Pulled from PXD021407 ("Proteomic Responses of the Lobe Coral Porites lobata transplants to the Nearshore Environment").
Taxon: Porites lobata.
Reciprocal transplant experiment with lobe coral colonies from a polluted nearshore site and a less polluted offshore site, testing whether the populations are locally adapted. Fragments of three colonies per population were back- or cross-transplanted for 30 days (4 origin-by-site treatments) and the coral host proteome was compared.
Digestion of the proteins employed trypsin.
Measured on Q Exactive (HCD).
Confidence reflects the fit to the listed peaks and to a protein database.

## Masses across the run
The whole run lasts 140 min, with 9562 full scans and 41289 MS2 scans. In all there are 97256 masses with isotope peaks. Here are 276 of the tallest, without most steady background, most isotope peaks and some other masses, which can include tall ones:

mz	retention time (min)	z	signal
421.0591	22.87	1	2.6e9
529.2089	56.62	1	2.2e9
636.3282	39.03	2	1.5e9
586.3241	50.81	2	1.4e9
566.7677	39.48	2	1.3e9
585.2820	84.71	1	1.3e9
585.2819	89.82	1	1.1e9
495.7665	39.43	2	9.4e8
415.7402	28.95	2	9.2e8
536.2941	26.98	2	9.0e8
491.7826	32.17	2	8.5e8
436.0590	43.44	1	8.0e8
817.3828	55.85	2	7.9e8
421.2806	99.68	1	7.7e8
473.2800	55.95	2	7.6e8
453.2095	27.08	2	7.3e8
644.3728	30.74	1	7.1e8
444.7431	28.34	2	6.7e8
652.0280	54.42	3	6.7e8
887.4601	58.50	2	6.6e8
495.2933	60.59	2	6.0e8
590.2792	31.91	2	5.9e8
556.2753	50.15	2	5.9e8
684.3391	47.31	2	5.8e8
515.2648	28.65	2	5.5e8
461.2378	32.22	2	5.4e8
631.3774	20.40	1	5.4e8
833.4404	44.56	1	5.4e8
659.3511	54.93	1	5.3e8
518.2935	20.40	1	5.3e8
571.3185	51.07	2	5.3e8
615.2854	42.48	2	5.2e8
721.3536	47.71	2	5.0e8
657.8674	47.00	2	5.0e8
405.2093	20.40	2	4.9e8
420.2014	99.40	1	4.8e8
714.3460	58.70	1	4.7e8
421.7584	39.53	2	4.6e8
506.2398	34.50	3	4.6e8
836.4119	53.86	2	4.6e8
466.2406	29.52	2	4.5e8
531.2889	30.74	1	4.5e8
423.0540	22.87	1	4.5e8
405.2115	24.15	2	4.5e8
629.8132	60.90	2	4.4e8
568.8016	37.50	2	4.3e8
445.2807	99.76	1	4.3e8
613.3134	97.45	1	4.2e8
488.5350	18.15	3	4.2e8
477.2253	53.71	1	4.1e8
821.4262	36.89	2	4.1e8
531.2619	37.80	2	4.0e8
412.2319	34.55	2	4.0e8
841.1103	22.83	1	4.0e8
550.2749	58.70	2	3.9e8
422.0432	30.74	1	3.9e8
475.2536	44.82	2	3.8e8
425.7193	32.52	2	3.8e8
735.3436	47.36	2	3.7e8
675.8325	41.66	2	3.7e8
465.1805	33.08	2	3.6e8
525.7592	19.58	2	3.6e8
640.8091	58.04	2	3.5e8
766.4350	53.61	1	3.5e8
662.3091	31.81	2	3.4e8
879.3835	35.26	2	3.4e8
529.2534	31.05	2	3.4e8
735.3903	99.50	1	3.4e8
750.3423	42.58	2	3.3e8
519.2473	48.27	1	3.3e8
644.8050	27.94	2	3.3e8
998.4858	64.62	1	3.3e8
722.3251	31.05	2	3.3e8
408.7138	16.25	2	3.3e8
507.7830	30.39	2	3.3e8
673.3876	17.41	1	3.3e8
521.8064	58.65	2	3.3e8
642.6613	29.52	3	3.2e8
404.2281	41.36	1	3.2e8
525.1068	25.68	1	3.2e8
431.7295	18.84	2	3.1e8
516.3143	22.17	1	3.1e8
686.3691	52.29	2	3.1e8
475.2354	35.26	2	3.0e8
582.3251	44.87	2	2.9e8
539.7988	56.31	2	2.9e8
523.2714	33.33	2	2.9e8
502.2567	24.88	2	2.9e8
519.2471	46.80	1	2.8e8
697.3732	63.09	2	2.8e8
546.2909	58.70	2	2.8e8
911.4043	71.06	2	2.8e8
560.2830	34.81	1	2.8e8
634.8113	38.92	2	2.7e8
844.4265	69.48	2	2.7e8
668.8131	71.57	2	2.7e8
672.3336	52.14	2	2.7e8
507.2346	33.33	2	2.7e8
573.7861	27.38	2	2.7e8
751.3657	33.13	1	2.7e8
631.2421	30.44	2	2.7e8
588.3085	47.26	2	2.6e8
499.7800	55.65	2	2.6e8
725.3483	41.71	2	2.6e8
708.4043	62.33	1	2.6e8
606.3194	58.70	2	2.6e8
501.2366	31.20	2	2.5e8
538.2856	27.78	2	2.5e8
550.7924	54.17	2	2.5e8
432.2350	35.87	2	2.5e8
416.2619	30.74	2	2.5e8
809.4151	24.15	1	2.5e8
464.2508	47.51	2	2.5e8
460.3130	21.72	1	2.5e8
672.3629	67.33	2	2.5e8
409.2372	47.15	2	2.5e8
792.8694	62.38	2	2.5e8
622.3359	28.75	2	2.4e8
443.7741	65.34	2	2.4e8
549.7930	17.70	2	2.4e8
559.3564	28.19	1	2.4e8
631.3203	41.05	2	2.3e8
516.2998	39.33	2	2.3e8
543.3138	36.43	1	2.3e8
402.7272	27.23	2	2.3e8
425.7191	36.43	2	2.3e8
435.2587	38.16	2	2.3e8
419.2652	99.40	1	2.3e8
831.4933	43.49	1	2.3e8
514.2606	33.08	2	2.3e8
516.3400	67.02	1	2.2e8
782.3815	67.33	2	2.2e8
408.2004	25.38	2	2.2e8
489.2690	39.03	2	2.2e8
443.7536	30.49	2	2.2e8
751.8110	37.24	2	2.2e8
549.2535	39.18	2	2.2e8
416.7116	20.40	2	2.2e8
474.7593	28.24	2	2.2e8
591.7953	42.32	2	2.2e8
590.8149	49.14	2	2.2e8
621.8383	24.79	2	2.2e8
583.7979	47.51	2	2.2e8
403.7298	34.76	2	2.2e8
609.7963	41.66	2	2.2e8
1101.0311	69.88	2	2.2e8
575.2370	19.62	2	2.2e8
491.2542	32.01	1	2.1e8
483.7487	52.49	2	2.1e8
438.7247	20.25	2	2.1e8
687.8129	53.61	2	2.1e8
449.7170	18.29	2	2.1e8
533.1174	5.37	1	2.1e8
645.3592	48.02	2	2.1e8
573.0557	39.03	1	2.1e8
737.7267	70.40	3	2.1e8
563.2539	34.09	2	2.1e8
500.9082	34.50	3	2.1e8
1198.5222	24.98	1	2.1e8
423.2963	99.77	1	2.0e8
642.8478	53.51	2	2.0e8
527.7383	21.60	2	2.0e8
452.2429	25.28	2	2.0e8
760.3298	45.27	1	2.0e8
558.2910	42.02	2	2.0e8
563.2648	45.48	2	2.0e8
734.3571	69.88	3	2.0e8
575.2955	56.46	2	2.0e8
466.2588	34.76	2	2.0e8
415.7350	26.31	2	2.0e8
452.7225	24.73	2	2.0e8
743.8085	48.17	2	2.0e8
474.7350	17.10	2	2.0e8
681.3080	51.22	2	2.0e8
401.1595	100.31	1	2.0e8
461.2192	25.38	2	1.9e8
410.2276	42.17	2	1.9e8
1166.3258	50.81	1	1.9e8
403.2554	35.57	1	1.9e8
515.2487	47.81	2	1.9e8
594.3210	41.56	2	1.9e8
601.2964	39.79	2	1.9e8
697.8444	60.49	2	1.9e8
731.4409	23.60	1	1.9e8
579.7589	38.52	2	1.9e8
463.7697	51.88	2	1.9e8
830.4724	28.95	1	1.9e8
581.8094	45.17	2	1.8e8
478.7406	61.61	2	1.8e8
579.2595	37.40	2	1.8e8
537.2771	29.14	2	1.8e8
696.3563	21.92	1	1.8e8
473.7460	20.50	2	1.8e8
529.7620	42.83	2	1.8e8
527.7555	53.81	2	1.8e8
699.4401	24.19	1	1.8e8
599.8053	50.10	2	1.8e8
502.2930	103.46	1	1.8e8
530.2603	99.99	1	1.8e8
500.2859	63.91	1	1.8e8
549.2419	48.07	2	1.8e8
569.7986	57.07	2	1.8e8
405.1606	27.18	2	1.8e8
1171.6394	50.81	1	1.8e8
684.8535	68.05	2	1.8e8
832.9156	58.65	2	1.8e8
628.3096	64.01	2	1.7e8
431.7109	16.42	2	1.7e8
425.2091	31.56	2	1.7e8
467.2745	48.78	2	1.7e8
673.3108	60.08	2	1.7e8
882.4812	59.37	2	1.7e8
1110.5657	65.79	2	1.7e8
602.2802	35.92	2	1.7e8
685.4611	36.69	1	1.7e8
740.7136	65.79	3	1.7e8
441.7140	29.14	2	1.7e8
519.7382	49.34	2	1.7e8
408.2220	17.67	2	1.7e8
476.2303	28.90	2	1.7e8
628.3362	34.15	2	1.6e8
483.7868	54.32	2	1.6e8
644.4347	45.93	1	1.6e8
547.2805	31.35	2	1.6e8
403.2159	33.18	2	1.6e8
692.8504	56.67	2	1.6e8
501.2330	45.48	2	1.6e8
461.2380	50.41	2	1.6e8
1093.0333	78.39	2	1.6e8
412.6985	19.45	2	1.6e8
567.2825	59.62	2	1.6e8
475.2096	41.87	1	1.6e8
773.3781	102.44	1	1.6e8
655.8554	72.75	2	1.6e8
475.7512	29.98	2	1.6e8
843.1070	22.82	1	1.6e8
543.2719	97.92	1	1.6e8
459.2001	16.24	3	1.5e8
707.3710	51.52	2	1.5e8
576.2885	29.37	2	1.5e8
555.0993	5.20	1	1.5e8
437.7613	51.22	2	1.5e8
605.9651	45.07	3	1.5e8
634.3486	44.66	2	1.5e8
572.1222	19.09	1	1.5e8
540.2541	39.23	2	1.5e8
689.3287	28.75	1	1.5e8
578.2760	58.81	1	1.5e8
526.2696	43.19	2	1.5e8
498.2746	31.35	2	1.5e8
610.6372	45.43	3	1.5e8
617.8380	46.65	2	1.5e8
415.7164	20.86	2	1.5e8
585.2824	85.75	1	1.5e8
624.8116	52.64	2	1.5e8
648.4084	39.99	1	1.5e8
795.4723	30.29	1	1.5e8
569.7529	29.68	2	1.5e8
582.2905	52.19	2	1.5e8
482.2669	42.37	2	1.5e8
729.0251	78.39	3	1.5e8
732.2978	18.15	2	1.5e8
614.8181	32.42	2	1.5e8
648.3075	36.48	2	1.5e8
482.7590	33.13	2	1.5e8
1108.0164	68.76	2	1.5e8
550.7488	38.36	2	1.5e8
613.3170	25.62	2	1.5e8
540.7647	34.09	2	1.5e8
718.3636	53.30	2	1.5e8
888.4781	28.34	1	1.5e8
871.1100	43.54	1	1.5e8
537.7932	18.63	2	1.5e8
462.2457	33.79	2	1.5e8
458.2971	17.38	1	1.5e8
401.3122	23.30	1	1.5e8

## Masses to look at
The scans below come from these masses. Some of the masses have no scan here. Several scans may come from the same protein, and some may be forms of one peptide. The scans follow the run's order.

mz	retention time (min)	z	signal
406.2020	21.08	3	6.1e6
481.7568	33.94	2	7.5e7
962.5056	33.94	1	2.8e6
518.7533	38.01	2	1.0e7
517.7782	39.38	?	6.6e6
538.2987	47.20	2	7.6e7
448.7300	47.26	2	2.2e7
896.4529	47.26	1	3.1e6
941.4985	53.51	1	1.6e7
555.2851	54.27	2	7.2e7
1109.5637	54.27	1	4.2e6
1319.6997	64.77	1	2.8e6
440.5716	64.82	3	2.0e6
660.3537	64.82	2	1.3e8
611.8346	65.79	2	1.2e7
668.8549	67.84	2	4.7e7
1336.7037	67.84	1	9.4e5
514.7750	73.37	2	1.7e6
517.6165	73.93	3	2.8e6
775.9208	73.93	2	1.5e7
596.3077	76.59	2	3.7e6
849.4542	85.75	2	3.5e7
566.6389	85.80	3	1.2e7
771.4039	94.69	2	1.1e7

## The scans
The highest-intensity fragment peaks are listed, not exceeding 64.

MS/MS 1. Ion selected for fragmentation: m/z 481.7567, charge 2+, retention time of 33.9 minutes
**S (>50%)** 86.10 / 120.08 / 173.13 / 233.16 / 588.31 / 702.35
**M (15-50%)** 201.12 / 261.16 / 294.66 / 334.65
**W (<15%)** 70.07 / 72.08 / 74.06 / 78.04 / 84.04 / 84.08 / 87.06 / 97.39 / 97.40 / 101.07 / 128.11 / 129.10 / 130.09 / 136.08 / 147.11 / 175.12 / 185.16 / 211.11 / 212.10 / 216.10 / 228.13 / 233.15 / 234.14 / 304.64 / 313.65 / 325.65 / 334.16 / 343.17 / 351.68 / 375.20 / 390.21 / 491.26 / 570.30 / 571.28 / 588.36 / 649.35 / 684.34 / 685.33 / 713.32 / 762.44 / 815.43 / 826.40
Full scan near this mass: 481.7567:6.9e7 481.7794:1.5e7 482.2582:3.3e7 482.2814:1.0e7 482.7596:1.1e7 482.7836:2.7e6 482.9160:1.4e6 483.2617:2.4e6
Assignment: FINPTNTR, probability 0.99
Protein: VWFA domain-containing protein (PLOB_00043972, A0ABN8PIT9)
Peak identities: 175.12 y1 +R, 390.21 y3 +NT, 491.26 y4 +T, 588.31 y5 +P, 294.66 y5^2, 702.35 y6 +N, 351.68 y6^2, 815.43 y7 +I, 261.16 b2 +FI, 375.20 b3 +N, 570.30 y5-H2O, 571.28 y5-NH3, 684.34 y6-H2O, 685.33 y6-NH3, 343.17 y6-NH3^2, 233.16 a2, 212.10 NP internal, 216.10 TN internal, 228.13 IN internal, 70.07 imm P, 74.06 imm T, 86.10 imm L/I, 87.06 imm N, 120.08 imm F

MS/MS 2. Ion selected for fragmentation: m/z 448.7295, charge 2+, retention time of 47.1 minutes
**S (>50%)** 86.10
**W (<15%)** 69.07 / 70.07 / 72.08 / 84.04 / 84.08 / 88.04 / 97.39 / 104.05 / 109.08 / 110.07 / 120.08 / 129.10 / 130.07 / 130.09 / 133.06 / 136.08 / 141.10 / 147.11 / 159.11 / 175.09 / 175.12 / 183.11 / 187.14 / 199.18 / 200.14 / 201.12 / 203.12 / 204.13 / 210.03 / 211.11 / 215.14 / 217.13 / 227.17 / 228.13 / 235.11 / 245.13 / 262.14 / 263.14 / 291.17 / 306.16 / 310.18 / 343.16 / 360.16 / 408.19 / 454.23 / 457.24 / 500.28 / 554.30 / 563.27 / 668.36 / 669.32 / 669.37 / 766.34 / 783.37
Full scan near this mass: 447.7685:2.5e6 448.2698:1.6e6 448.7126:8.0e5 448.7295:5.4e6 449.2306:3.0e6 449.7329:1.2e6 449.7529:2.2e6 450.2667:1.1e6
Assignment: INDPFYK, probability 0.99
Protein: VWFA domain-containing protein (PLOB_00043972, A0ABN8PIT9)
Peak identities: 147.11 y1 +K, 310.18 y2 +Y, 457.24 y3 +F, 554.30 y4 +P, 669.32 y5 +D, 783.37 y6 +N, 228.13 b2 +IN, 343.16 b3 +D, 129.10 y1-H2O, 130.09 y1-NH3, 766.34 y6-NH3, 211.11 b2-NH3, 200.14 a2, 217.13 PF-CO internal, 245.13 PF internal, 360.16 DPF internal, 408.19 PFY internal, 70.07 imm P, 84.08 imm K-NH3, 86.10 imm L/I, 88.04 imm D, 120.08 imm F, 136.08 imm Y

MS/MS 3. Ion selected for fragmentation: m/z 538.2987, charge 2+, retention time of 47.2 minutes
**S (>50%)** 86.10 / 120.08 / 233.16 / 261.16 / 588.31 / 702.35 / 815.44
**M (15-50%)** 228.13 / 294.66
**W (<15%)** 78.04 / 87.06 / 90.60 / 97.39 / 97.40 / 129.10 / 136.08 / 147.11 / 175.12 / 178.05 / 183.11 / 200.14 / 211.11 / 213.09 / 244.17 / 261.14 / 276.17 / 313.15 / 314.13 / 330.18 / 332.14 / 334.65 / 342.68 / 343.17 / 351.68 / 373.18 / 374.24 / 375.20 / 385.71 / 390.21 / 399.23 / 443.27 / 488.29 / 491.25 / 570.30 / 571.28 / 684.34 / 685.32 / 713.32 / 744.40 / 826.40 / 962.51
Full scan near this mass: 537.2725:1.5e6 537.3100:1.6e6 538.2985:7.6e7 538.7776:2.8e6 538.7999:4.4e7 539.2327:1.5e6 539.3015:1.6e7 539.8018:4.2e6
Relative to scan 1, the neutral mass is about 113.08 Da heavier. The peaks in common include scan 1's y1, y3, y4, y5, y5^2, y6, y6^2 and y7. Shifted by that mass: that scan's b2 to 374.24 (b3 here), b3 to 488.29 (b4 here).
Assignment: LFINPTNTR, probability 0.99
Protein: VWFA domain-containing protein (PLOB_00043972, A0ABN8PIT9)
Peak identities: 175.12 y1 +R, 276.17 y2 +T, 390.21 y3 +N, 491.25 y4 +T, 588.31 y5 +P, 294.66 y5^2, 702.35 y6 +N, 351.68 y6^2, 815.44 y7 +I, 962.51 y8 +F, 261.16 b2 +LF, 374.24 b3 +I, 488.29 b4 +N, 373.18 y3-NH3, 570.30 y5-H2O, 571.28 y5-NH3, 684.34 y6-H2O, 685.32 y6-NH3, 342.68 y6-H2O^2, 343.17 y6-NH3^2, 233.16 a2, 200.14 IN-CO internal, 228.13 IN internal, 313.15 NPT internal, 375.20 FIN internal, 86.10 imm L/I, 87.06 imm N, 120.08 imm F

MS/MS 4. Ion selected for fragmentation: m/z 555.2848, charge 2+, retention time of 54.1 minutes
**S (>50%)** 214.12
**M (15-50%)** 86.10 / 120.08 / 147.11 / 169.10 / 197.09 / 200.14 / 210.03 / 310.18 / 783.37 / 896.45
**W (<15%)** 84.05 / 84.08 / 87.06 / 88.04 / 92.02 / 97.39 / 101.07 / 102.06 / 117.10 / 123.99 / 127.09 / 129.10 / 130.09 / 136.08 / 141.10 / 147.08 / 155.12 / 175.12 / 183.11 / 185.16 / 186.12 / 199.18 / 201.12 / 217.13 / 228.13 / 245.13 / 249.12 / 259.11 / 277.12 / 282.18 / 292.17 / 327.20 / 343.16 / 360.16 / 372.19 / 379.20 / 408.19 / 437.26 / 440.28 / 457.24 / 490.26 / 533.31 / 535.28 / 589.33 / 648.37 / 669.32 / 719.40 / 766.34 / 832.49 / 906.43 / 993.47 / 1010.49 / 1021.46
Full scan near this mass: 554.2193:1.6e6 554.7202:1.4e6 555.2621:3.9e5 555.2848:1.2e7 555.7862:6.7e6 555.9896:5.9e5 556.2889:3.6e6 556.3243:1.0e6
Compared with scan 2, the neutral mass is about 213.11 Da heavier. Recurring here: scan 2's y1, y2, y3, y5 and y6.
Assignment: VNINDPFYK, probability 0.99
Protein: VWFA domain-containing protein (PLOB_00043972, A0ABN8PIT9)
Peak identities: 147.11 y1 +K, 310.18 y2 +Y, 457.24 y3 +F, 669.32 y5 +DP, 783.37 y6 +N, 896.45 y7 +I, 1010.49 y8 +N, 214.12 b2 +VN, 327.20 b3 +I, 129.10 y1-H2O, 130.09 y1-NH3, 292.17 y2-H2O, 766.34 y6-NH3, 993.47 y8-NH3, 197.09 b2-NH3, 186.12 a2, 200.14 NI-CO internal, 217.13 PF-CO internal, 228.13 NI internal, 245.13 PF internal, 343.16 IND internal, 360.16 DPF internal, 408.19 PFY internal, 84.08 imm K-NH3, 86.10 imm L/I, 87.06 imm N, 88.04 imm D, 120.08 imm F, 136.08 imm Y

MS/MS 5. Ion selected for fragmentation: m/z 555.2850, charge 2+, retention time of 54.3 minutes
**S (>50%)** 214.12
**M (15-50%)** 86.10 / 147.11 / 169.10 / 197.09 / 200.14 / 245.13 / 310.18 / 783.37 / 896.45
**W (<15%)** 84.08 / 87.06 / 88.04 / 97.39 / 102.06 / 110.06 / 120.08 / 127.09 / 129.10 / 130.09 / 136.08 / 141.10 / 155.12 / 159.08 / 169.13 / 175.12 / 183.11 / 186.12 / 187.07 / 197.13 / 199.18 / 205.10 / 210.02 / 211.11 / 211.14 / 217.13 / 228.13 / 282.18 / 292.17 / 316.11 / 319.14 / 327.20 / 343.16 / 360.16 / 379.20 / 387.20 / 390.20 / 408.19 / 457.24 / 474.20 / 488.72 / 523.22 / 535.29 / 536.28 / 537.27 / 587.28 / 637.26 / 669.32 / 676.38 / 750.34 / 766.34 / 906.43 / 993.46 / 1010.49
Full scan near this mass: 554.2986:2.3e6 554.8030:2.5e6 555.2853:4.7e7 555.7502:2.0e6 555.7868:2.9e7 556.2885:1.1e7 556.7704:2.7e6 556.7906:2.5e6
The same precursor as scan 4 and at about the same time. The peaks in common include scan 4's b3, y1, y2, y3, y5, y6, y7 and y8.
Assignment: VNINDPFYK, probability 0.99
Protein: VWFA domain-containing protein (PLOB_00043972, A0ABN8PIT9)
Peak identities: 147.11 y1 +K, 310.18 y2 +Y, 457.24 y3 +F, 669.32 y5 +DP, 783.37 y6 +N, 896.45 y7 +I, 1010.49 y8 +N, 214.12 b2 +VN, 327.20 b3 +I, 129.10 y1-H2O, 130.09 y1-NH3, 292.17 y2-H2O, 536.28 y4-H2O, 537.27 y4-NH3, 766.34 y6-NH3, 993.46 y8-NH3, 197.09 b2-NH3, 186.12 a2, 200.14 NI-CO internal, 217.13 PF-CO internal, 228.13 NI internal, 245.13 PF internal, 343.16 IND internal, 360.16 DPF internal, 408.19 PFY internal, 474.20 NDPF internal, 523.22 DPFY internal, 84.08 imm K-NH3, 86.10 imm L/I, 87.06 imm N, 88.04 imm D, 120.08 imm F, 136.08 imm Y

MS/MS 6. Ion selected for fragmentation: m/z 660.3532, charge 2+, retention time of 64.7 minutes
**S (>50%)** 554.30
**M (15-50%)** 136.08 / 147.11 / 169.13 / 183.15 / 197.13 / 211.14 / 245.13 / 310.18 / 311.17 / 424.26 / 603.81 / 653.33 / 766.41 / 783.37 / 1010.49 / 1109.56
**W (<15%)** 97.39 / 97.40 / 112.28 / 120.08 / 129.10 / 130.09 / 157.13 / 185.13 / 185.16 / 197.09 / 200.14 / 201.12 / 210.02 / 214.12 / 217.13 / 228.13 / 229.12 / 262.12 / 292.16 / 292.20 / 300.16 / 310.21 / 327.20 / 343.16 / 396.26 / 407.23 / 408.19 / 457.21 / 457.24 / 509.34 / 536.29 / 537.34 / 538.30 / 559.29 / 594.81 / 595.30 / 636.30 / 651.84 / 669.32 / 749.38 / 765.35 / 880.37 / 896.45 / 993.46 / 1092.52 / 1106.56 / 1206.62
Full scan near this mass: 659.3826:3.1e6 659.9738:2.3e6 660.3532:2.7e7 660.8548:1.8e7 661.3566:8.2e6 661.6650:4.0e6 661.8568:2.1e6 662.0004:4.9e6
Relative to scan 5, the neutral mass is about 210.14 Da heavier. Recurring here: that scan's y1, y2, y3, y5, y6, y7 and y8. Moved by the same mass: that scan's b2 to 424.26 (b4 here), b3 to 537.34 (b5 here).
Assignment: LPVNINDPFYK, probability 0.99
Protein: VWFA domain-containing protein (PLOB_00043972, A0ABN8PIT9)
Peak identities: 147.11 y1 +K, 310.18 y2 +Y, 457.24 y3 +F, 554.30 y4 +P, 669.32 y5 +D, 783.37 y6 +N, 896.45 y7 +I, 1010.49 y8 +N, 1109.56 y9 +V, 1206.62 y10 +P, 603.81 y10^2, 211.14 b2 +LP, 310.21 b3 +V, 424.26 b4 +N, 537.34 b5 +I, 766.41 b7 +ND, 129.10 y1-H2O, 130.09 y1-NH3, 292.16 y2-H2O, 536.29 y4-H2O, 765.35 y6-H2O, 993.46 y8-NH3, 594.81 y10-H2O^2, 595.30 y10-NH3^2, 292.20 b3-H2O, 407.23 b4-NH3, 749.38 b7-NH3, 183.15 a2, 396.26 a4, 509.34 a5, 651.84 p-NH3^2, 169.13 PV-CO internal, 197.13 PV internal, 200.14 NI-CO internal, 214.12 VN internal, 217.13 PF-CO internal, 228.13 NI internal, 245.13 PF internal, 311.17 PVN internal, 327.20 VNI internal, 343.16 IND internal, 408.19 PFY internal, 457.21 NIND internal, 538.30 PVNIN internal, 653.33 PVNIND internal, 120.08 imm F, 136.08 imm Y

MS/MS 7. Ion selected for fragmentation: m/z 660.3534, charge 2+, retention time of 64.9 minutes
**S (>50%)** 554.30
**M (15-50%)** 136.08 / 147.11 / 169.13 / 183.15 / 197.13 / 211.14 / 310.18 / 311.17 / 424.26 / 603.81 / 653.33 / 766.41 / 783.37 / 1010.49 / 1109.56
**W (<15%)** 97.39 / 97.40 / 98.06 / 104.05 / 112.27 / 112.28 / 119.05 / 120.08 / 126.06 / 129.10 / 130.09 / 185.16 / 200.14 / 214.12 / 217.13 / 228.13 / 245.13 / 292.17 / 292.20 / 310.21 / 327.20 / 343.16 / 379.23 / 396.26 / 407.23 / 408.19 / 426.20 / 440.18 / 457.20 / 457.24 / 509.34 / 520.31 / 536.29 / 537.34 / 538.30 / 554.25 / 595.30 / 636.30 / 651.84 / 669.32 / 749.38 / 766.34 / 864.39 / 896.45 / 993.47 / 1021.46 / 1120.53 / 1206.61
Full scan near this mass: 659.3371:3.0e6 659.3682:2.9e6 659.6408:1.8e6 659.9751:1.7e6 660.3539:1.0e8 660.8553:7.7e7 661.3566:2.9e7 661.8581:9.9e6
Same precursor as scan 6 and at about the same time. Shared peaks include scan 6's y4, y5, y6, y7, y8, y9, y10 and y10^2.
Assignment: LPVNINDPFYK, probability 0.99
Protein: VWFA domain-containing protein (PLOB_00043972, A0ABN8PIT9)
Peak identities: 147.11 y1 +K, 310.18 y2 +Y, 457.24 y3 +F, 554.30 y4 +P, 669.32 y5 +D, 783.37 y6 +N, 896.45 y7 +I, 1010.49 y8 +N, 1109.56 y9 +V, 1206.61 y10 +P, 603.81 y10^2, 211.14 b2 +LP, 310.21 b3 +V, 424.26 b4 +N, 537.34 b5 +I, 766.41 b7 +ND, 129.10 y1-H2O, 130.09 y1-NH3, 292.17 y2-H2O, 536.29 y4-H2O, 766.34 y6-NH3, 993.47 y8-NH3, 595.30 y10-NH3^2, 292.20 b3-H2O, 407.23 b4-NH3, 520.31 b5-NH3, 749.38 b7-NH3, 183.15 a2, 396.26 a4, 509.34 a5, 651.84 p-NH3^2, 169.13 PV-CO internal, 197.13 PV internal, 200.14 NI-CO internal, 214.12 VN internal, 217.13 PF-CO internal, 228.13 NI internal, 245.13 PF internal, 311.17 PVN internal, 327.20 VNI internal, 343.16 IND internal, 408.19 PFY internal, 457.20 NIND internal, 538.30 PVNIN internal, 653.33 PVNIND internal, 120.08 imm F, 136.08 imm Y

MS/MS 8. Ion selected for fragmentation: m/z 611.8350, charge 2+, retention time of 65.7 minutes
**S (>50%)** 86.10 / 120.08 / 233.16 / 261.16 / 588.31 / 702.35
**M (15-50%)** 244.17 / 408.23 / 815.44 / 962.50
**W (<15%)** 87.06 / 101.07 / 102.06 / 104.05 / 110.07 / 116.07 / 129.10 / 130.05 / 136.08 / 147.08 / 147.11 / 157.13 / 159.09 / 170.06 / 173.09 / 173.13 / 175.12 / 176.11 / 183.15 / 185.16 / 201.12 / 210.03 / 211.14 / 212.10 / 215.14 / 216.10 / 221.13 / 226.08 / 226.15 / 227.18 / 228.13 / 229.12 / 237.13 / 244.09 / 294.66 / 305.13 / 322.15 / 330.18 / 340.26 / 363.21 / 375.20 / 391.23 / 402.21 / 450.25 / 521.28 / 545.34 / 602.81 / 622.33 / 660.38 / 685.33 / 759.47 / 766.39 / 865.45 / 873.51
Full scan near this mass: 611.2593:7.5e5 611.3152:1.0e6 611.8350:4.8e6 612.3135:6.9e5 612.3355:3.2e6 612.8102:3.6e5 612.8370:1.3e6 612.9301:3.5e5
Relative to scan 3, the neutral mass is about 147.07 Da heavier. The peaks in common include scan 3's y1, y5, y5^2, y6, y7 and y8. Moved by the same mass: that scan's b2 to 408.23 (b3 here).
Assignment: FLFINPTNTR, probability 0.98
Protein: VWFA domain-containing protein (PLOB_00043972, A0ABN8PIT9)
Peak identities: 175.12 y1 +R, 588.31 y5, 294.66 y5^2, 702.35 y6 +N, 815.44 y7 +I, 962.50 y8 +F, 261.16 b2 +FL, 408.23 b3 +F, 685.33 y6-NH3, 233.16 a2, 212.10 NP internal, 216.10 TN internal, 228.13 IN internal, 375.20 FIN internal, 86.10 imm L/I, 87.06 imm N, 120.08 imm F

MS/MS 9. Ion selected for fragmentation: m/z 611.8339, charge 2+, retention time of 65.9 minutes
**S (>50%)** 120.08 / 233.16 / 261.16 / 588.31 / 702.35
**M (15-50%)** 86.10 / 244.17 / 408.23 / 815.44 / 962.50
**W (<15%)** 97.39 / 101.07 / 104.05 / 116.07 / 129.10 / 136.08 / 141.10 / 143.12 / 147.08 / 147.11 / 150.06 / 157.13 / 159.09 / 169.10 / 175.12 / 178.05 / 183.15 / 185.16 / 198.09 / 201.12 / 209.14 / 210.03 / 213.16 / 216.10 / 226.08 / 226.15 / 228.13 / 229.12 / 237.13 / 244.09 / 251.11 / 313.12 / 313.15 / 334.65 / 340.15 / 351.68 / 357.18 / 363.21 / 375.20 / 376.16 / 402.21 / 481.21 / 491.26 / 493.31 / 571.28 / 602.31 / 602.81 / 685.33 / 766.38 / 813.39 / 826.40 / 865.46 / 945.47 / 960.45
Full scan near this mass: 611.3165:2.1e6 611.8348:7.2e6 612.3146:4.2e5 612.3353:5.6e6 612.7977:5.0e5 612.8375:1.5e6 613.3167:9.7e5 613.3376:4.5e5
Same precursor as scan 8 and at about the same time. Shared peaks include that scan's b2, b3, y1, y5, y6, y7 and y8.
Assignment: FLFINPTNTR, probability 0.99
Protein: VWFA domain-containing protein (PLOB_00043972, A0ABN8PIT9)
Peak identities: 175.12 y1 +R, 491.26 y4 +TNT, 588.31 y5 +P, 702.35 y6 +N, 351.68 y6^2, 815.44 y7 +I, 962.50 y8 +F, 261.16 b2 +FL, 408.23 b3 +F, 571.28 y5-NH3, 685.33 y6-NH3, 945.47 y8-NH3, 233.16 a2, 198.09 TN-H2O internal, 216.10 TN internal, 228.13 IN internal, 375.20 FIN internal, 86.10 imm L/I, 120.08 imm F

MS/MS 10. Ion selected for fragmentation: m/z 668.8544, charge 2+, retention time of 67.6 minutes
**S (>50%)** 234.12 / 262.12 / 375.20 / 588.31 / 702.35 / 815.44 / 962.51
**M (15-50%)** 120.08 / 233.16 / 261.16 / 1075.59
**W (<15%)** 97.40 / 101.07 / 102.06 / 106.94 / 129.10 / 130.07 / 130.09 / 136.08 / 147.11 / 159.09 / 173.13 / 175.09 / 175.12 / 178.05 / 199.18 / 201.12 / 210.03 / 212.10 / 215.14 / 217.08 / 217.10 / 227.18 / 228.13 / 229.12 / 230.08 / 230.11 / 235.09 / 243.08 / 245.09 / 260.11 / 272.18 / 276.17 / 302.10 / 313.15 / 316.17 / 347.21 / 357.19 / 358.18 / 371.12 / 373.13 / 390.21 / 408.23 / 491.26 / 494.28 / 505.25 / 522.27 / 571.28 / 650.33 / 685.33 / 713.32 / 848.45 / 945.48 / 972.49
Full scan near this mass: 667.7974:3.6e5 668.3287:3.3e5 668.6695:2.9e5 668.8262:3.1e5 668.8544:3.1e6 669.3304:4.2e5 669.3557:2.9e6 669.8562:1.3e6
Relative to scan 8, the neutral mass is about 114.04 Da heavier. Shared peaks include that scan's y1, y5, y6, y7 and y8. Moved by the same mass: scan 8's b2 to 375.20 (b3 here), b3 to 522.27 (b4 here).
Assignment: NFLFINPTNTR, probability 0.99
Protein: VWFA domain-containing protein (PLOB_00043972, A0ABN8PIT9)
Peak identities: 175.12 y1 +R, 276.17 y2 +T, 390.21 y3 +N, 491.26 y4 +T, 588.31 y5 +P, 702.35 y6 +N, 815.44 y7 +I, 962.51 y8 +F, 1075.59 y9 +L, 262.12 b2 +NF, 375.20 b3 +L, 522.27 b4 +F, 571.28 y5-NH3, 685.33 y6-NH3, 945.48 y8-NH3, 245.09 b2-NH3, 357.19 b3-H2O, 358.18 b3-NH3, 505.25 b4-NH3, 234.12 a2, 347.21 a3, 494.28 a4, 212.10 NP internal, 228.13 IN internal, 233.16 FL-CO internal, 261.16 FL internal, 313.15 NPT internal, 408.23 FLF internal, 120.08 imm F

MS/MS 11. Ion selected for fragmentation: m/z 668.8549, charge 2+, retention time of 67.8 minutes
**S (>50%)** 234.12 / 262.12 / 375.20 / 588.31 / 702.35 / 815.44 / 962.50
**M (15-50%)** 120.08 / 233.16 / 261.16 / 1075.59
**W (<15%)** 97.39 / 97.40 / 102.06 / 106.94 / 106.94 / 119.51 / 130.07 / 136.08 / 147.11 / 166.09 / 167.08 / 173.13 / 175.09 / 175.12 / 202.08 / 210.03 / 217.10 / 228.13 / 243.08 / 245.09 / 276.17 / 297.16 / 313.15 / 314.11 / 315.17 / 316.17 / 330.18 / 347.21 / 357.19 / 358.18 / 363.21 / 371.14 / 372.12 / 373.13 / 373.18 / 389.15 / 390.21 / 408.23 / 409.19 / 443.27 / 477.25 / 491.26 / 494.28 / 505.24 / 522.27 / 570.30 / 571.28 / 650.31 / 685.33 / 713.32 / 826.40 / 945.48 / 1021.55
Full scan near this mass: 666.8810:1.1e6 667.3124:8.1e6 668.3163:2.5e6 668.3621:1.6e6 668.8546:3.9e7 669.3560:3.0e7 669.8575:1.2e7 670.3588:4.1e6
The same precursor as scan 10 and at about the same time. The peaks in common include that scan's y2, y3, y4, y5, y6, y7, y8 and y9.
Assignment: NFLFINPTNTR, probability 0.99
Protein: VWFA domain-containing protein (PLOB_00043972, A0ABN8PIT9)
Peak identities: 175.12 y1 +R, 276.17 y2 +T, 390.21 y3 +N, 491.26 y4 +T, 588.31 y5 +P, 702.35 y6 +N, 815.44 y7 +I, 962.50 y8 +F, 1075.59 y9 +L, 262.12 b2 +NF, 375.20 b3 +L, 522.27 b4 +F, 373.18 y3-NH3, 570.30 y5-H2O, 571.28 y5-NH3, 685.33 y6-NH3, 945.48 y8-NH3, 245.09 b2-NH3, 357.19 b3-H2O, 358.18 b3-NH3, 505.24 b4-NH3, 234.12 a2, 347.21 a3, 494.28 a4, 228.13 IN internal, 233.16 FL-CO internal, 261.16 FL internal, 313.15 NPT internal, 408.23 FLF internal, 120.08 imm F

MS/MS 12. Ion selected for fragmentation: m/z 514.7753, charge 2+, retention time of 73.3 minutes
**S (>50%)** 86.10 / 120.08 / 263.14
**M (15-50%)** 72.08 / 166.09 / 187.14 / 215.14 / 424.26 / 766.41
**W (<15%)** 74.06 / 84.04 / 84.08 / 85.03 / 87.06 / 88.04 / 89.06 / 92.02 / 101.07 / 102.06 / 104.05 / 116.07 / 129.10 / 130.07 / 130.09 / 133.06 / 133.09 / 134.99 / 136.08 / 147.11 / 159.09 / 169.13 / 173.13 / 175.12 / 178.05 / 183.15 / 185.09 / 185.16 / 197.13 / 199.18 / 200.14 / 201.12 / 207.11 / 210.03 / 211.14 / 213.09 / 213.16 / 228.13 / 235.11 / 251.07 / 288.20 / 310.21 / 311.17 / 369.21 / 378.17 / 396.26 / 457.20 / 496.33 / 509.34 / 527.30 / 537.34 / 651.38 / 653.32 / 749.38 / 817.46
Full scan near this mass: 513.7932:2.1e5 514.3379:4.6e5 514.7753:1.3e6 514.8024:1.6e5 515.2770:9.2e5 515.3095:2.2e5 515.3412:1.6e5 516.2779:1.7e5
Relative to scan 6, this peptide measures about 291.16 Da lighter. Shared peaks include scan 6's b2, b3, b4, b5 and b7. Moved by the same mass: scan 6's y3 to 166.09 (y1 here), y4 to 263.14 (y2 here), y5 to 378.17 (y3 here).
Assignment: LPVNINDPF, probability 0.99
Protein: VWFA domain-containing protein (PLOB_00043972, A0ABN8PIT9)
Peak identities: 166.09 y1 +F, 263.14 y2 +P, 378.17 y3 +D, 211.14 b2 +LP, 310.21 b3 +V, 424.26 b4 +N, 537.34 b5 +I, 651.38 b6 +N, 766.41 b7 +D, 749.38 b7-NH3, 183.15 a2, 396.26 a4, 509.34 a5, 169.13 PV-CO internal, 185.09 DP-CO internal, 197.13 PV internal, 200.14 NI-CO internal, 213.09 DP internal, 228.13 NI internal, 311.17 PVN internal, 457.20 NIND internal, 653.32 PVNIND internal, 72.08 imm V, 86.10 imm L/I, 87.06 imm N, 88.04 imm D, 120.08 imm F

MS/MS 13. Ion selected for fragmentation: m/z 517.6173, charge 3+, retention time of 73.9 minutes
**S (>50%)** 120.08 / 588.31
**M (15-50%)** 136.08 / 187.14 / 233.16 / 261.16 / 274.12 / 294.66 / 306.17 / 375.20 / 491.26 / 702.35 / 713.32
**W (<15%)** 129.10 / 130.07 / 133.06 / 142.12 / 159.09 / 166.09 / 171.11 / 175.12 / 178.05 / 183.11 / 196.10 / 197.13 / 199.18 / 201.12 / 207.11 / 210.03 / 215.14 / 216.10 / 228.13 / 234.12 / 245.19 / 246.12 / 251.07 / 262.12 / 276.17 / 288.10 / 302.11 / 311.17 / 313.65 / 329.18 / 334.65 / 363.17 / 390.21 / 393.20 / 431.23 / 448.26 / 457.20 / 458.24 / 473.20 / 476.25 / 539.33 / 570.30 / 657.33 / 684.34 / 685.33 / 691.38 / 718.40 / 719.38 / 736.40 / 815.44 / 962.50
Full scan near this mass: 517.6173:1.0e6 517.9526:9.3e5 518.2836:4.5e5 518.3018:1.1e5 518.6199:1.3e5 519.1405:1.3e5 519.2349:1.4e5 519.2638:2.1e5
Compared with scan 11, this peptide measures about 214.13 Da heavier. Recurring here: scan 11's y1, y2, y3, y4, y5, y6, y7 and y8. Shifted by that mass: that scan's b2 to 476.25 (b4 here), b4 to 736.40 (b6 here).
Assignment: LTNFLFINPTNTR, probability 0.99
Protein: VWFA domain-containing protein (PLOB_00043972, A0ABN8PIT9)
Peak identities: 175.12 y1 +R, 276.17 y2 +T, 390.21 y3 +N, 491.26 y4 +T, 588.31 y5 +P, 294.66 y5^2, 702.35 y6 +N, 815.44 y7 +I, 962.50 y8 +F, 719.38 y12^2, 215.14 b2 +LT, 329.18 b3 +N, 476.25 b4 +F, 736.40 b6 +LF, 570.30 y5-H2O, 684.34 y6-H2O, 685.33 y6-NH3, 197.13 b2-H2O, 311.17 b3-H2O, 458.24 b4-H2O, 718.40 b6-H2O, 187.14 a2, 448.26 a4, 216.10 TN internal, 228.13 IN internal, 233.16 FL-CO internal, 234.12 NF-CO internal, 261.16 FL internal, 262.12 NF internal, 363.17 TNF internal, 375.20 NFL internal, 120.08 imm F

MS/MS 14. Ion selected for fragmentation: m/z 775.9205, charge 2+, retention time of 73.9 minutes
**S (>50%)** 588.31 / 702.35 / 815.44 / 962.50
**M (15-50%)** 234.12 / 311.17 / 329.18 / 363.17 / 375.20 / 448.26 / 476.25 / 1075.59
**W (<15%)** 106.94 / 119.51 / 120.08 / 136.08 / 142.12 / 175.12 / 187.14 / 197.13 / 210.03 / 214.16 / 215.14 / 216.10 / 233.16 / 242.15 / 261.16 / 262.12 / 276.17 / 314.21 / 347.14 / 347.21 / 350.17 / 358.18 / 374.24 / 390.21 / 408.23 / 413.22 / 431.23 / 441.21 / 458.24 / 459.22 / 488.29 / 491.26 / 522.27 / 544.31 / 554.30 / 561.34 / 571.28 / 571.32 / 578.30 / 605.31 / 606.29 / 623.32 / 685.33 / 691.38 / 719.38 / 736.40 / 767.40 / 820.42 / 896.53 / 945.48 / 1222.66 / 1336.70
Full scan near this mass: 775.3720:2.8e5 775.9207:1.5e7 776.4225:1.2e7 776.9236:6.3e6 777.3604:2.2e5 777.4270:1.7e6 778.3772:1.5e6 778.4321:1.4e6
The same neutral mass as scan 13, in a different charge state and at about the same time. Recurring here: that scan's y2, y3, y4, y5, y6, y7, y8 and y12^2.
Assignment: LTNFLFINPTNTR, probability 0.99
Protein: VWFA domain-containing protein (PLOB_00043972, A0ABN8PIT9)
Peak identities: 175.12 y1 +R, 276.17 y2 +T, 390.21 y3 +N, 491.26 y4 +T, 588.31 y5 +P, 702.35 y6 +N, 815.44 y7 +I, 408.23 y7^2, 962.50 y8 +F, 1075.59 y9 +L, 1222.66 y10 +F, 1336.70 y11 +N, 719.38 y12^2 +T, 215.14 b2 +LT, 329.18 b3 +N, 476.25 b4 +F, 736.40 b6 +LF, 571.28 y5-NH3, 685.33 y6-NH3, 945.48 y8-NH3, 197.13 b2-H2O, 311.17 b3-H2O, 458.24 b4-H2O, 459.22 b4-NH3, 571.32 b5-H2O, 187.14 a2, 448.26 a4, 767.40 p-NH3^2, 216.10 TN internal, 233.16 FL-CO internal, 234.12 NF-CO internal, 261.16 FL internal, 262.12 NF internal, 363.17 TNF internal, 374.24 LFI internal, 375.20 NFL internal, 488.29 LFIN internal, 522.27 NFLF internal, 120.08 imm F

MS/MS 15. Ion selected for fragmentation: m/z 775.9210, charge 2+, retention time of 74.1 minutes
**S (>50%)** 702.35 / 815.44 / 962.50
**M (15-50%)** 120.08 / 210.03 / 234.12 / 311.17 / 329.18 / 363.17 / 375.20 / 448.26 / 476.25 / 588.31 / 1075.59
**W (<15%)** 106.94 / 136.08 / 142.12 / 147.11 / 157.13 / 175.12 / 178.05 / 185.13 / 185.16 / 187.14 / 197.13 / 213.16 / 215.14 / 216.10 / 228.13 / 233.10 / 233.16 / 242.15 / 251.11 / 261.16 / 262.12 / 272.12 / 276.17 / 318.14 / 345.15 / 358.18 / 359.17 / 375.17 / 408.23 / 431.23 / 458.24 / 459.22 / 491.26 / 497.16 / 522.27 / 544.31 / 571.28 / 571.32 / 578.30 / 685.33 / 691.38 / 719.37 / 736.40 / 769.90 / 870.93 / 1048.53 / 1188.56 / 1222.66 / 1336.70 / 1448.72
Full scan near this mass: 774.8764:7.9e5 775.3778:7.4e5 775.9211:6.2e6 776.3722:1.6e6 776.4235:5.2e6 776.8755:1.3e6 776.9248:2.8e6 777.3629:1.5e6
Same precursor as scan 14 and at about the same time. Recurring here: that scan's y5, y6, y7, y8, y9, y10, y11 and y12^2.
Assignment: LTNFLFINPTNTR, probability 0.99
Protein: VWFA domain-containing protein (PLOB_00043972, A0ABN8PIT9)
Peak identities: 175.12 y1 +R, 276.17 y2 +T, 491.26 y4 +TN, 588.31 y5 +P, 702.35 y6 +N, 815.44 y7 +I, 962.50 y8 +F, 1075.59 y9 +L, 1222.66 y10 +F, 1336.70 y11 +N, 719.37 y12^2 +T, 215.14 b2 +LT, 329.18 b3 +N, 476.25 b4 +F, 736.40 b6 +LF, 571.28 y5-NH3, 685.33 y6-NH3, 197.13 b2-H2O, 311.17 b3-H2O, 458.24 b4-H2O, 459.22 b4-NH3, 571.32 b5-H2O, 187.14 a2, 448.26 a4, 216.10 TN internal, 228.13 IN internal, 233.16 FL-CO internal, 234.12 NF-CO internal, 261.16 FL internal, 262.12 NF internal, 345.15 TNF-H2O internal, 363.17 TNF internal, 375.20 NFL internal, 408.23 FLF internal, 522.27 NFLF internal, 120.08 imm F

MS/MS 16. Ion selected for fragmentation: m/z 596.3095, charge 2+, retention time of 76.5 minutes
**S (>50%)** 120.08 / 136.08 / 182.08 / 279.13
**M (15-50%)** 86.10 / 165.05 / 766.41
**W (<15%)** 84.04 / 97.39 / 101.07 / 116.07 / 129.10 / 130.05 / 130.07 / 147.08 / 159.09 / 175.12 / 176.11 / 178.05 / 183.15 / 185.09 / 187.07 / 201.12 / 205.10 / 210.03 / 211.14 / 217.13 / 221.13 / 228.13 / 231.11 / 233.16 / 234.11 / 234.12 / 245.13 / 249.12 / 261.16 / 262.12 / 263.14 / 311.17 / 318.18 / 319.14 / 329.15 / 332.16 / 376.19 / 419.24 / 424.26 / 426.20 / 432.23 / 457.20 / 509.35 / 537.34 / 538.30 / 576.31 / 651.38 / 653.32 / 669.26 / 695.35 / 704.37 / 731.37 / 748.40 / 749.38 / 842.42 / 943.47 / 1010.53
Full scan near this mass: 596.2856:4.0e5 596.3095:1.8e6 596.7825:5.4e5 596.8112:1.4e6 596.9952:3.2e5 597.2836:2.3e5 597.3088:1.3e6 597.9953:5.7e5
Compared with scan 6, this peptide measures about 128.09 Da lighter. The peaks in common include scan 6's b2, b4, b5 and b7. Moved by the same mass: that scan's y3 to 329.15 (y2 here), y4 to 426.20 (y3 here).
Assignment: LPVNINDPFY, probability 0.90
Protein: VWFA domain-containing protein (PLOB_00043972, A0ABN8PIT9)
Peak identities: 182.08 y1 +Y, 329.15 y2 +F, 426.20 y3 +P, 211.14 b2 +LP, 424.26 b4 +VN, 537.34 b5 +I, 651.38 b6 +N, 766.41 b7 +D, 1010.53 b9 +PF, 748.40 b7-H2O, 749.38 b7-NH3, 183.15 a2, 509.35 a5, 217.13 PF-CO internal, 228.13 NI internal, 245.13 PF internal, 311.17 PVN internal, 457.20 NIND internal, 538.30 PVNIN internal, 653.32 PVNIND internal, 86.10 imm L/I, 120.08 imm F, 136.08 imm Y

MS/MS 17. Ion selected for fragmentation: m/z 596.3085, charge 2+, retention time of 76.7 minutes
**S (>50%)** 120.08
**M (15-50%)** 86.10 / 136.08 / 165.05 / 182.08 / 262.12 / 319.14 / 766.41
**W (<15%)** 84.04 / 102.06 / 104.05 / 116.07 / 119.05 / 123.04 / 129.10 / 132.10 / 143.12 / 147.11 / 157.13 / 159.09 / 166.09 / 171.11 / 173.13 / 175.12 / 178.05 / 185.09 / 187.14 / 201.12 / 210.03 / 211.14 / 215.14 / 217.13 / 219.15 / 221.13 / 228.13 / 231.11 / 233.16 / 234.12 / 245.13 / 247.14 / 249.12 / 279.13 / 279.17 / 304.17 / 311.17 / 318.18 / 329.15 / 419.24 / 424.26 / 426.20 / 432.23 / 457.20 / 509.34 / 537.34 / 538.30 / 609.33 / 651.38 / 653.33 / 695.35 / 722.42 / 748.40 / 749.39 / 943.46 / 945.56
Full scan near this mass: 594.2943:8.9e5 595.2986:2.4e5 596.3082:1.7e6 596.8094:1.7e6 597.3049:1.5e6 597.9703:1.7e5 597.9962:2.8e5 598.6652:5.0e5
The same precursor as scan 16 and at about the same time. Recurring here: that scan's b2, b4, b5, b6, b7, y1, y2 and y3.
Assignment: LPVNINDPFY, probability 0.99
Protein: VWFA domain-containing protein (PLOB_00043972, A0ABN8PIT9)
Peak identities: 182.08 y1 +Y, 329.15 y2 +F, 426.20 y3 +P, 211.14 b2 +LP, 424.26 b4 +VN, 537.34 b5 +I, 651.38 b6 +N, 766.41 b7 +D, 748.40 b7-H2O, 749.39 b7-NH3, 509.34 a5, 217.13 PF-CO internal, 228.13 NI internal, 245.13 PF internal, 311.17 PVN internal, 457.20 NIND internal, 538.30 PVNIN internal, 653.33 PVNIND internal, 86.10 imm L/I, 120.08 imm F, 136.08 imm Y

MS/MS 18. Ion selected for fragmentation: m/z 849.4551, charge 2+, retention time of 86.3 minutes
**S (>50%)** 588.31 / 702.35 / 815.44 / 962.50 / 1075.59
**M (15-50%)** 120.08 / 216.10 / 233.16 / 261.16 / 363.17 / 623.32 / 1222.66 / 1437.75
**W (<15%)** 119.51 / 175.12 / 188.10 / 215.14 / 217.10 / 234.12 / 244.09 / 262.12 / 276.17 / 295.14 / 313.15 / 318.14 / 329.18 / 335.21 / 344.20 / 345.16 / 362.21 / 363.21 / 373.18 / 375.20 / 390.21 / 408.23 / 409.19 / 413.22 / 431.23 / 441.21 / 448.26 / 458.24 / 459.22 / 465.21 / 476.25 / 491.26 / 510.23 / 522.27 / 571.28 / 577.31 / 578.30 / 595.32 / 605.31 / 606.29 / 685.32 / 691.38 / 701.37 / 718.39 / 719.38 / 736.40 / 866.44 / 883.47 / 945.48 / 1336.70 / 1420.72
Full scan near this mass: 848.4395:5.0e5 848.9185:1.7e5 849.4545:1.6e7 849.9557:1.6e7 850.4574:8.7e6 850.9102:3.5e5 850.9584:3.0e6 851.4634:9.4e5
Relative to scan 13, the neutral mass is about 147.07 Da heavier. Shared peaks include scan 13's y2, y3, y4, y5, y6, y7, y8 and y12^2. Shifted by that mass: scan 13's b2 to 362.21 (b3 here), b3 to 476.25 (b4 here), b4 to 623.32 (b5 here), b6 to 883.47 (b7 here).
Assignment: FLTNFLFINPTNTR, probability 0.99
Protein: VWFA domain-containing protein (PLOB_00043972, A0ABN8PIT9)
Peak identities: 175.12 y1 +R, 276.17 y2 +T, 390.21 y3 +N, 491.26 y4 +T, 588.31 y5 +P, 702.35 y6 +N, 815.44 y7 +I, 962.50 y8 +F, 1075.59 y9 +L, 1222.66 y10 +F, 1336.70 y11 +N, 1437.75 y12 +T, 719.38 y12^2, 261.16 b2 +FL, 362.21 b3 +T, 476.25 b4 +N, 623.32 b5 +F, 736.40 b6 +L, 883.47 b7 +F, 373.18 y3-NH3, 571.28 y5-NH3, 685.32 y6-NH3, 945.48 y8-NH3, 1420.72 y12-NH3, 344.20 b3-H2O, 458.24 b4-H2O, 459.22 b4-NH3, 605.31 b5-H2O, 606.29 b5-NH3, 718.39 b6-H2O, 866.44 b7-NH3, 233.16 a2, 448.26 a4, 595.32 a5, 188.10 TN-CO internal, 215.14 LT internal, 216.10 TN internal, 234.12 NF-CO internal, 262.12 NF internal, 313.15 NPT internal, 329.18 LTN internal, 345.16 TNF-H2O internal, 363.17 TNF internal, 375.20 NFL internal, 408.23 FLF internal, 522.27 NFLF internal, 120.08 imm F

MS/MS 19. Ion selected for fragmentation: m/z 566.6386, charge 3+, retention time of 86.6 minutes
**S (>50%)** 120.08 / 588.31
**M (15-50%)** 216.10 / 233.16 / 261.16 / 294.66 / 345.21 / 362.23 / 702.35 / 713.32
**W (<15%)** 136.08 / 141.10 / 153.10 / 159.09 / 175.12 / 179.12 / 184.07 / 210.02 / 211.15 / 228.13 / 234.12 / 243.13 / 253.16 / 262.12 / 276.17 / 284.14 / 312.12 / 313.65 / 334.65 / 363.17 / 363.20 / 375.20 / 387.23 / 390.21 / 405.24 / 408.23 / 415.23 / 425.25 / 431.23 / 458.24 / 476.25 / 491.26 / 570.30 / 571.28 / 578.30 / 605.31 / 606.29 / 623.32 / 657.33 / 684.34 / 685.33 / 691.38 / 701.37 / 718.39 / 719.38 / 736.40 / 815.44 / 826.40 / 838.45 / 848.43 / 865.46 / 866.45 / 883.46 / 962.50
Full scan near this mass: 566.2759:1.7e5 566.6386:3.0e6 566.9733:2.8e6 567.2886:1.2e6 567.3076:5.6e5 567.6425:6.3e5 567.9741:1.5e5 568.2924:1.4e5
The same neutral mass as scan 18, in a different charge state and at about the same time. The peaks in common include scan 18's y2, y3, y4, y5, y6, y7, y8 and y12^2.
Assignment: FLTNFLFINPTNTR, probability 0.99
Protein: VWFA domain-containing protein (PLOB_00043972, A0ABN8PIT9)
Peak identities: 175.12 y1 +R, 276.17 y2 +T, 390.21 y3 +N, 491.26 y4 +T, 588.31 y5 +P, 294.66 y5^2, 702.35 y6 +N, 815.44 y7 +I, 962.50 y8 +F, 719.38 y12^2, 261.16 b2 +FL, 476.25 b4 +TN, 623.32 b5 +F, 736.40 b6 +L, 570.30 y5-H2O, 571.28 y5-NH3, 684.34 y6-H2O, 685.33 y6-NH3, 458.24 b4-H2O, 605.31 b5-H2O, 606.29 b5-NH3, 718.39 b6-H2O, 865.46 b7-H2O, 866.45 b7-NH3, 233.16 a2, 216.10 TN internal, 228.13 IN internal, 234.12 NF-CO internal, 262.12 NF internal, 363.17 TNF internal, 375.20 NFL internal, 408.23 FLF internal, 120.08 imm F

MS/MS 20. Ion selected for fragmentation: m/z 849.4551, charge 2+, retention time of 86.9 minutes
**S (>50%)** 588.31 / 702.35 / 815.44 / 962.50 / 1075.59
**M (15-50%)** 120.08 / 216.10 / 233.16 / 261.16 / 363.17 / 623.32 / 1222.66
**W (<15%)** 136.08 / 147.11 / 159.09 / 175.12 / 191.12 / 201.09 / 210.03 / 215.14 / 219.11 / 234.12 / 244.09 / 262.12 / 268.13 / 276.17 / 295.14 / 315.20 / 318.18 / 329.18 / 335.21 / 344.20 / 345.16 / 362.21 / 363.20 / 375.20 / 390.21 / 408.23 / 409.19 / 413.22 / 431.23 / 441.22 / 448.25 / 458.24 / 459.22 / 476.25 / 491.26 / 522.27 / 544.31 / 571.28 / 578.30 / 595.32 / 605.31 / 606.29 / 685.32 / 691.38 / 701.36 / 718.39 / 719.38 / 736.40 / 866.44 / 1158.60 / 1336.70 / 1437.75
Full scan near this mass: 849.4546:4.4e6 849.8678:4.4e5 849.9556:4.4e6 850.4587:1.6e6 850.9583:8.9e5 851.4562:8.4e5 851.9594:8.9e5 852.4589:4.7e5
The same precursor as scan 18. Shared peaks include that scan's y6, y7, y8, y9, y10, y11, y12 and y12^2.
Assignment: FLTNFLFINPTNTR, probability 0.99
Protein: VWFA domain-containing protein (PLOB_00043972, A0ABN8PIT9)
Peak identities: 175.12 y1 +R, 276.17 y2 +T, 390.21 y3 +N, 491.26 y4 +T, 588.31 y5 +P, 702.35 y6 +N, 815.44 y7 +I, 962.50 y8 +F, 1075.59 y9 +L, 1222.66 y10 +F, 1336.70 y11 +N, 1437.75 y12 +T, 719.38 y12^2, 261.16 b2 +FL, 362.21 b3 +T, 476.25 b4 +N, 623.32 b5 +F, 736.40 b6 +L, 571.28 y5-NH3, 685.32 y6-NH3, 344.20 b3-H2O, 458.24 b4-H2O, 459.22 b4-NH3, 605.31 b5-H2O, 606.29 b5-NH3, 718.39 b6-H2O, 866.44 b7-NH3, 233.16 a2, 448.25 a4, 595.32 a5, 215.14 LT internal, 216.10 TN internal, 234.12 NF-CO internal, 262.12 NF internal, 329.18 LTN internal, 345.16 TNF-H2O internal, 363.17 TNF internal, 375.20 NFL internal, 408.23 FLF internal, 522.27 NFLF internal, 120.08 imm F

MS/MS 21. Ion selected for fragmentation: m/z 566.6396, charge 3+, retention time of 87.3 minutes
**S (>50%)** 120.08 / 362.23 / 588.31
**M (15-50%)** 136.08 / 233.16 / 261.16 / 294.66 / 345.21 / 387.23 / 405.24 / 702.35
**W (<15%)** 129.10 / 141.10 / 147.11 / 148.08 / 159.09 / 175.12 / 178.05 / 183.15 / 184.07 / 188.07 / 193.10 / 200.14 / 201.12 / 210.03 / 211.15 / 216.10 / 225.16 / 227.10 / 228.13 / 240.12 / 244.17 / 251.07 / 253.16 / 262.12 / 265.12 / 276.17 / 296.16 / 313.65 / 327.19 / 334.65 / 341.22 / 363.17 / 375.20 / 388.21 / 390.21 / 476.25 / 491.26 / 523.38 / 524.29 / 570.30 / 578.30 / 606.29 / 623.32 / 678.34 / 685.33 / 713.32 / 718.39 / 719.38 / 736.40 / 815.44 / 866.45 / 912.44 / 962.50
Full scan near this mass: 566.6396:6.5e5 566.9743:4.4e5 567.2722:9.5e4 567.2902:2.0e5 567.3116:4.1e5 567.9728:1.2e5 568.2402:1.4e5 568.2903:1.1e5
Same neutral mass as scan 18, at another charge. Recurring here: that scan's y2, y3, y4, y5, y6, y7, y8 and y12^2.
Assignment: FLTNFLFINPTNTR, probability 0.99
Protein: VWFA domain-containing protein (PLOB_00043972, A0ABN8PIT9)
Peak identities: 175.12 y1 +R, 276.17 y2 +T, 390.21 y3 +N, 491.26 y4 +T, 588.31 y5 +P, 294.66 y5^2, 702.35 y6 +N, 815.44 y7 +I, 962.50 y8 +F, 719.38 y12^2, 261.16 b2 +FL, 476.25 b4 +TN, 623.32 b5 +F, 736.40 b6 +L, 570.30 y5-H2O, 685.33 y6-NH3, 606.29 b5-NH3, 718.39 b6-H2O, 866.45 b7-NH3, 233.16 a2, 200.14 IN-CO internal, 216.10 TN internal, 228.13 IN internal, 262.12 NF internal, 363.17 TNF internal, 375.20 NFL internal, 120.08 imm F

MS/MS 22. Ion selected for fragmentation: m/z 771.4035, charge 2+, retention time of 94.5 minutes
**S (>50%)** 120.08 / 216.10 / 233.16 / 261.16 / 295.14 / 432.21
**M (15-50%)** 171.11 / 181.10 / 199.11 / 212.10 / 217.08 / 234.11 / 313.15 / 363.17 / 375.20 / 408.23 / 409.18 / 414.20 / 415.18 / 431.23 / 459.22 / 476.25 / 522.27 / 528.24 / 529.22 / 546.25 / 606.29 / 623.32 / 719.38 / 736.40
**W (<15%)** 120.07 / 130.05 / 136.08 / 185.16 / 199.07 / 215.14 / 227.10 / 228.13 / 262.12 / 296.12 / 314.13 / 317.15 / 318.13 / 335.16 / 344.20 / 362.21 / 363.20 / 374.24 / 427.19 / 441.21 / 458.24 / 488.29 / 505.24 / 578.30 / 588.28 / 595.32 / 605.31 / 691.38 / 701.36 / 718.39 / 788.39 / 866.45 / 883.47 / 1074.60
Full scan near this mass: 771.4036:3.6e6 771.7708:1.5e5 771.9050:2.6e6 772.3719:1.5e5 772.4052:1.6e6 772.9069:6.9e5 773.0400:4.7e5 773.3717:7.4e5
Against scan 19, this peptide measures about 156.10 Da lighter. The peaks in common include scan 19's b2, b4, b5 and b6. Shifted by that mass: that scan's y2 to 120.07 (y1 here), y3 to 234.11 (y2 here), y4 to 335.16 (y3 here), y5 to 432.21 (y4 here), y6 to 546.25 (y5 here).
Assignment: FLTNFLFINPTNT, probability 0.99
Protein: VWFA domain-containing protein (PLOB_00043972, A0ABN8PIT9)
Peak identities: 120.07 y1 +T, 234.11 y2 +N, 335.16 y3 +T, 432.21 y4 +P, 546.25 y5 +N, 261.16 b2 +FL, 362.21 b3 +T, 476.25 b4 +N, 623.32 b5 +F, 736.40 b6 +L, 883.47 b7 +F, 216.10 y2-H2O, 217.08 y2-NH3, 317.15 y3-H2O, 318.13 y3-NH3, 414.20 y4-H2O, 415.18 y4-NH3, 528.24 y5-H2O, 529.22 y5-NH3, 788.39 y7-H2O, 344.20 b3-H2O, 458.24 b4-H2O, 459.22 b4-NH3, 605.31 b5-H2O, 606.29 b5-NH3, 718.39 b6-H2O, 719.38 b6-NH3, 866.45 b7-NH3, 233.16 a2, 595.32 a5, 171.11 PT-CO internal, 181.10 PT-H2O internal, 199.11 PT internal, 212.10 NP internal, 215.14 LT internal, 228.13 IN internal, 262.12 NF internal, 295.14 NPT-H2O internal, 313.15 NPT internal, 363.17 TNF internal, 374.24 LFI internal, 375.20 NFL internal, 408.23 FLF internal, 427.19 NPTN internal, 488.29 LFIN internal, 522.27 NFLF internal, 120.08 imm F

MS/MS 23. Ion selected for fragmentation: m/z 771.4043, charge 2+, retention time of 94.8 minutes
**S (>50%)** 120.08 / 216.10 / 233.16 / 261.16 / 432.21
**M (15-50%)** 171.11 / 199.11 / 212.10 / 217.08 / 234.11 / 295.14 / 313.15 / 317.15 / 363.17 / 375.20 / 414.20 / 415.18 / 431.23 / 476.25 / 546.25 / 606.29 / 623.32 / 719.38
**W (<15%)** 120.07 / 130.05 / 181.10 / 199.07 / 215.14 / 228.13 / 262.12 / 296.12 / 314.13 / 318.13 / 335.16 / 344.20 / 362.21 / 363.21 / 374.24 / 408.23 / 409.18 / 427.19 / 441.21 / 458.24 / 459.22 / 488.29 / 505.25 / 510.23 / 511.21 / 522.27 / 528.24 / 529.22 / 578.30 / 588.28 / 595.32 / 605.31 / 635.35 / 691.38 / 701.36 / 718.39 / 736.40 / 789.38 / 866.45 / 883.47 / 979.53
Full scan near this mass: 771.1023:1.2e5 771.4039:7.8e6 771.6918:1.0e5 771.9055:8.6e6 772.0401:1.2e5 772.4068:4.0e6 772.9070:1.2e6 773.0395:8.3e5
Same precursor as scan 22 and at about the same time. Shared peaks include scan 22's b5, b6, b7, y1, y2, y3, y4 and y5.
Assignment: FLTNFLFINPTNT, probability 0.99
Protein: VWFA domain-containing protein (PLOB_00043972, A0ABN8PIT9)
Peak identities: 120.07 y1 +T, 234.11 y2 +N, 335.16 y3 +T, 432.21 y4 +P, 546.25 y5 +N, 261.16 b2 +FL, 362.21 b3 +T, 476.25 b4 +N, 623.32 b5 +F, 736.40 b6 +L, 883.47 b7 +F, 216.10 y2-H2O, 217.08 y2-NH3, 317.15 y3-H2O, 318.13 y3-NH3, 414.20 y4-H2O, 415.18 y4-NH3, 528.24 y5-H2O, 529.22 y5-NH3, 789.38 y7-NH3, 344.20 b3-H2O, 458.24 b4-H2O, 459.22 b4-NH3, 605.31 b5-H2O, 606.29 b5-NH3, 718.39 b6-H2O, 719.38 b6-NH3, 866.45 b7-NH3, 979.53 b8-NH3, 233.16 a2, 595.32 a5, 171.11 PT-CO internal, 181.10 PT-H2O internal, 199.11 PT internal, 212.10 NP internal, 215.14 LT internal, 228.13 IN internal, 262.12 NF internal, 295.14 NPT-H2O internal, 313.15 NPT internal, 363.17 TNF internal, 374.24 LFI internal, 375.20 NFL internal, 408.23 FLF internal, 427.19 NPTN internal, 488.29 LFIN internal, 522.27 NFLF internal, 120.08 imm F

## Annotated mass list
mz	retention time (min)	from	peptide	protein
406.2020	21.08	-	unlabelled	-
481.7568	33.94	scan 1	FINPTNTR	VWFA domain-containing protein (A0ABN8PIT9)
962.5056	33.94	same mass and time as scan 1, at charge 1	FINPTNTR	VWFA domain-containing protein (A0ABN8PIT9)
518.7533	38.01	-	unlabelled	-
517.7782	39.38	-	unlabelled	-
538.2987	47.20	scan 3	LFINPTNTR	VWFA domain-containing protein (A0ABN8PIT9)
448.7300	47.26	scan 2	INDPFYK	VWFA domain-containing protein (A0ABN8PIT9)
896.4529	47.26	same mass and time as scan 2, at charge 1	INDPFYK	VWFA domain-containing protein (A0ABN8PIT9)
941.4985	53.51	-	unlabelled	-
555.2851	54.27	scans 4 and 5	VNINDPFYK	VWFA domain-containing protein (A0ABN8PIT9)
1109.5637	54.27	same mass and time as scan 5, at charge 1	VNINDPFYK	VWFA domain-containing protein (A0ABN8PIT9)
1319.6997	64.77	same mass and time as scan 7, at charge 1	LPVNINDPFYK	VWFA domain-containing protein (A0ABN8PIT9)
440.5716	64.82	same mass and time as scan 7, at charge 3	LPVNINDPFYK	VWFA domain-containing protein (A0ABN8PIT9)
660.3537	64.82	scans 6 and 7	LPVNINDPFYK	VWFA domain-containing protein (A0ABN8PIT9)
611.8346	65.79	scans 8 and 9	FLFINPTNTR	VWFA domain-containing protein (A0ABN8PIT9)
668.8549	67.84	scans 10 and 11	NFLFINPTNTR	VWFA domain-containing protein (A0ABN8PIT9)
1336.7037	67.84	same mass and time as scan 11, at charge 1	NFLFINPTNTR	VWFA domain-containing protein (A0ABN8PIT9)
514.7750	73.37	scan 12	LPVNINDPF	VWFA domain-containing protein (A0ABN8PIT9)
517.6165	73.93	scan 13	LTNFLFINPTNTR	VWFA domain-containing protein (A0ABN8PIT9)
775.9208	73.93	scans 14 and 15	LTNFLFINPTNTR	VWFA domain-containing protein (A0ABN8PIT9)
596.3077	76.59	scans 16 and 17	LPVNINDPFY	VWFA domain-containing protein (A0ABN8PIT9)
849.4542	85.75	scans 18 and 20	FLTNFLFINPTNTR	VWFA domain-containing protein (A0ABN8PIT9)
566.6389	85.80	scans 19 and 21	FLTNFLFINPTNTR	VWFA domain-containing protein (A0ABN8PIT9)
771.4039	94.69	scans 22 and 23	FLTNFLFINPTNT	VWFA domain-containing protein (A0ABN8PIT9)

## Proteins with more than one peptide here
- Scans 1, 2, 3, 4, 5, 6, 7, 8, 9, 10, 11, 12, 13, 14, 15, 16, 17, 18, 19, 20, 21, 22 and 23: 12 peptides of VWFA domain-containing protein (PLOB_00043972, A0ABN8PIT9). These scans cover residues 40-50 and 65-78 of its 291 residues.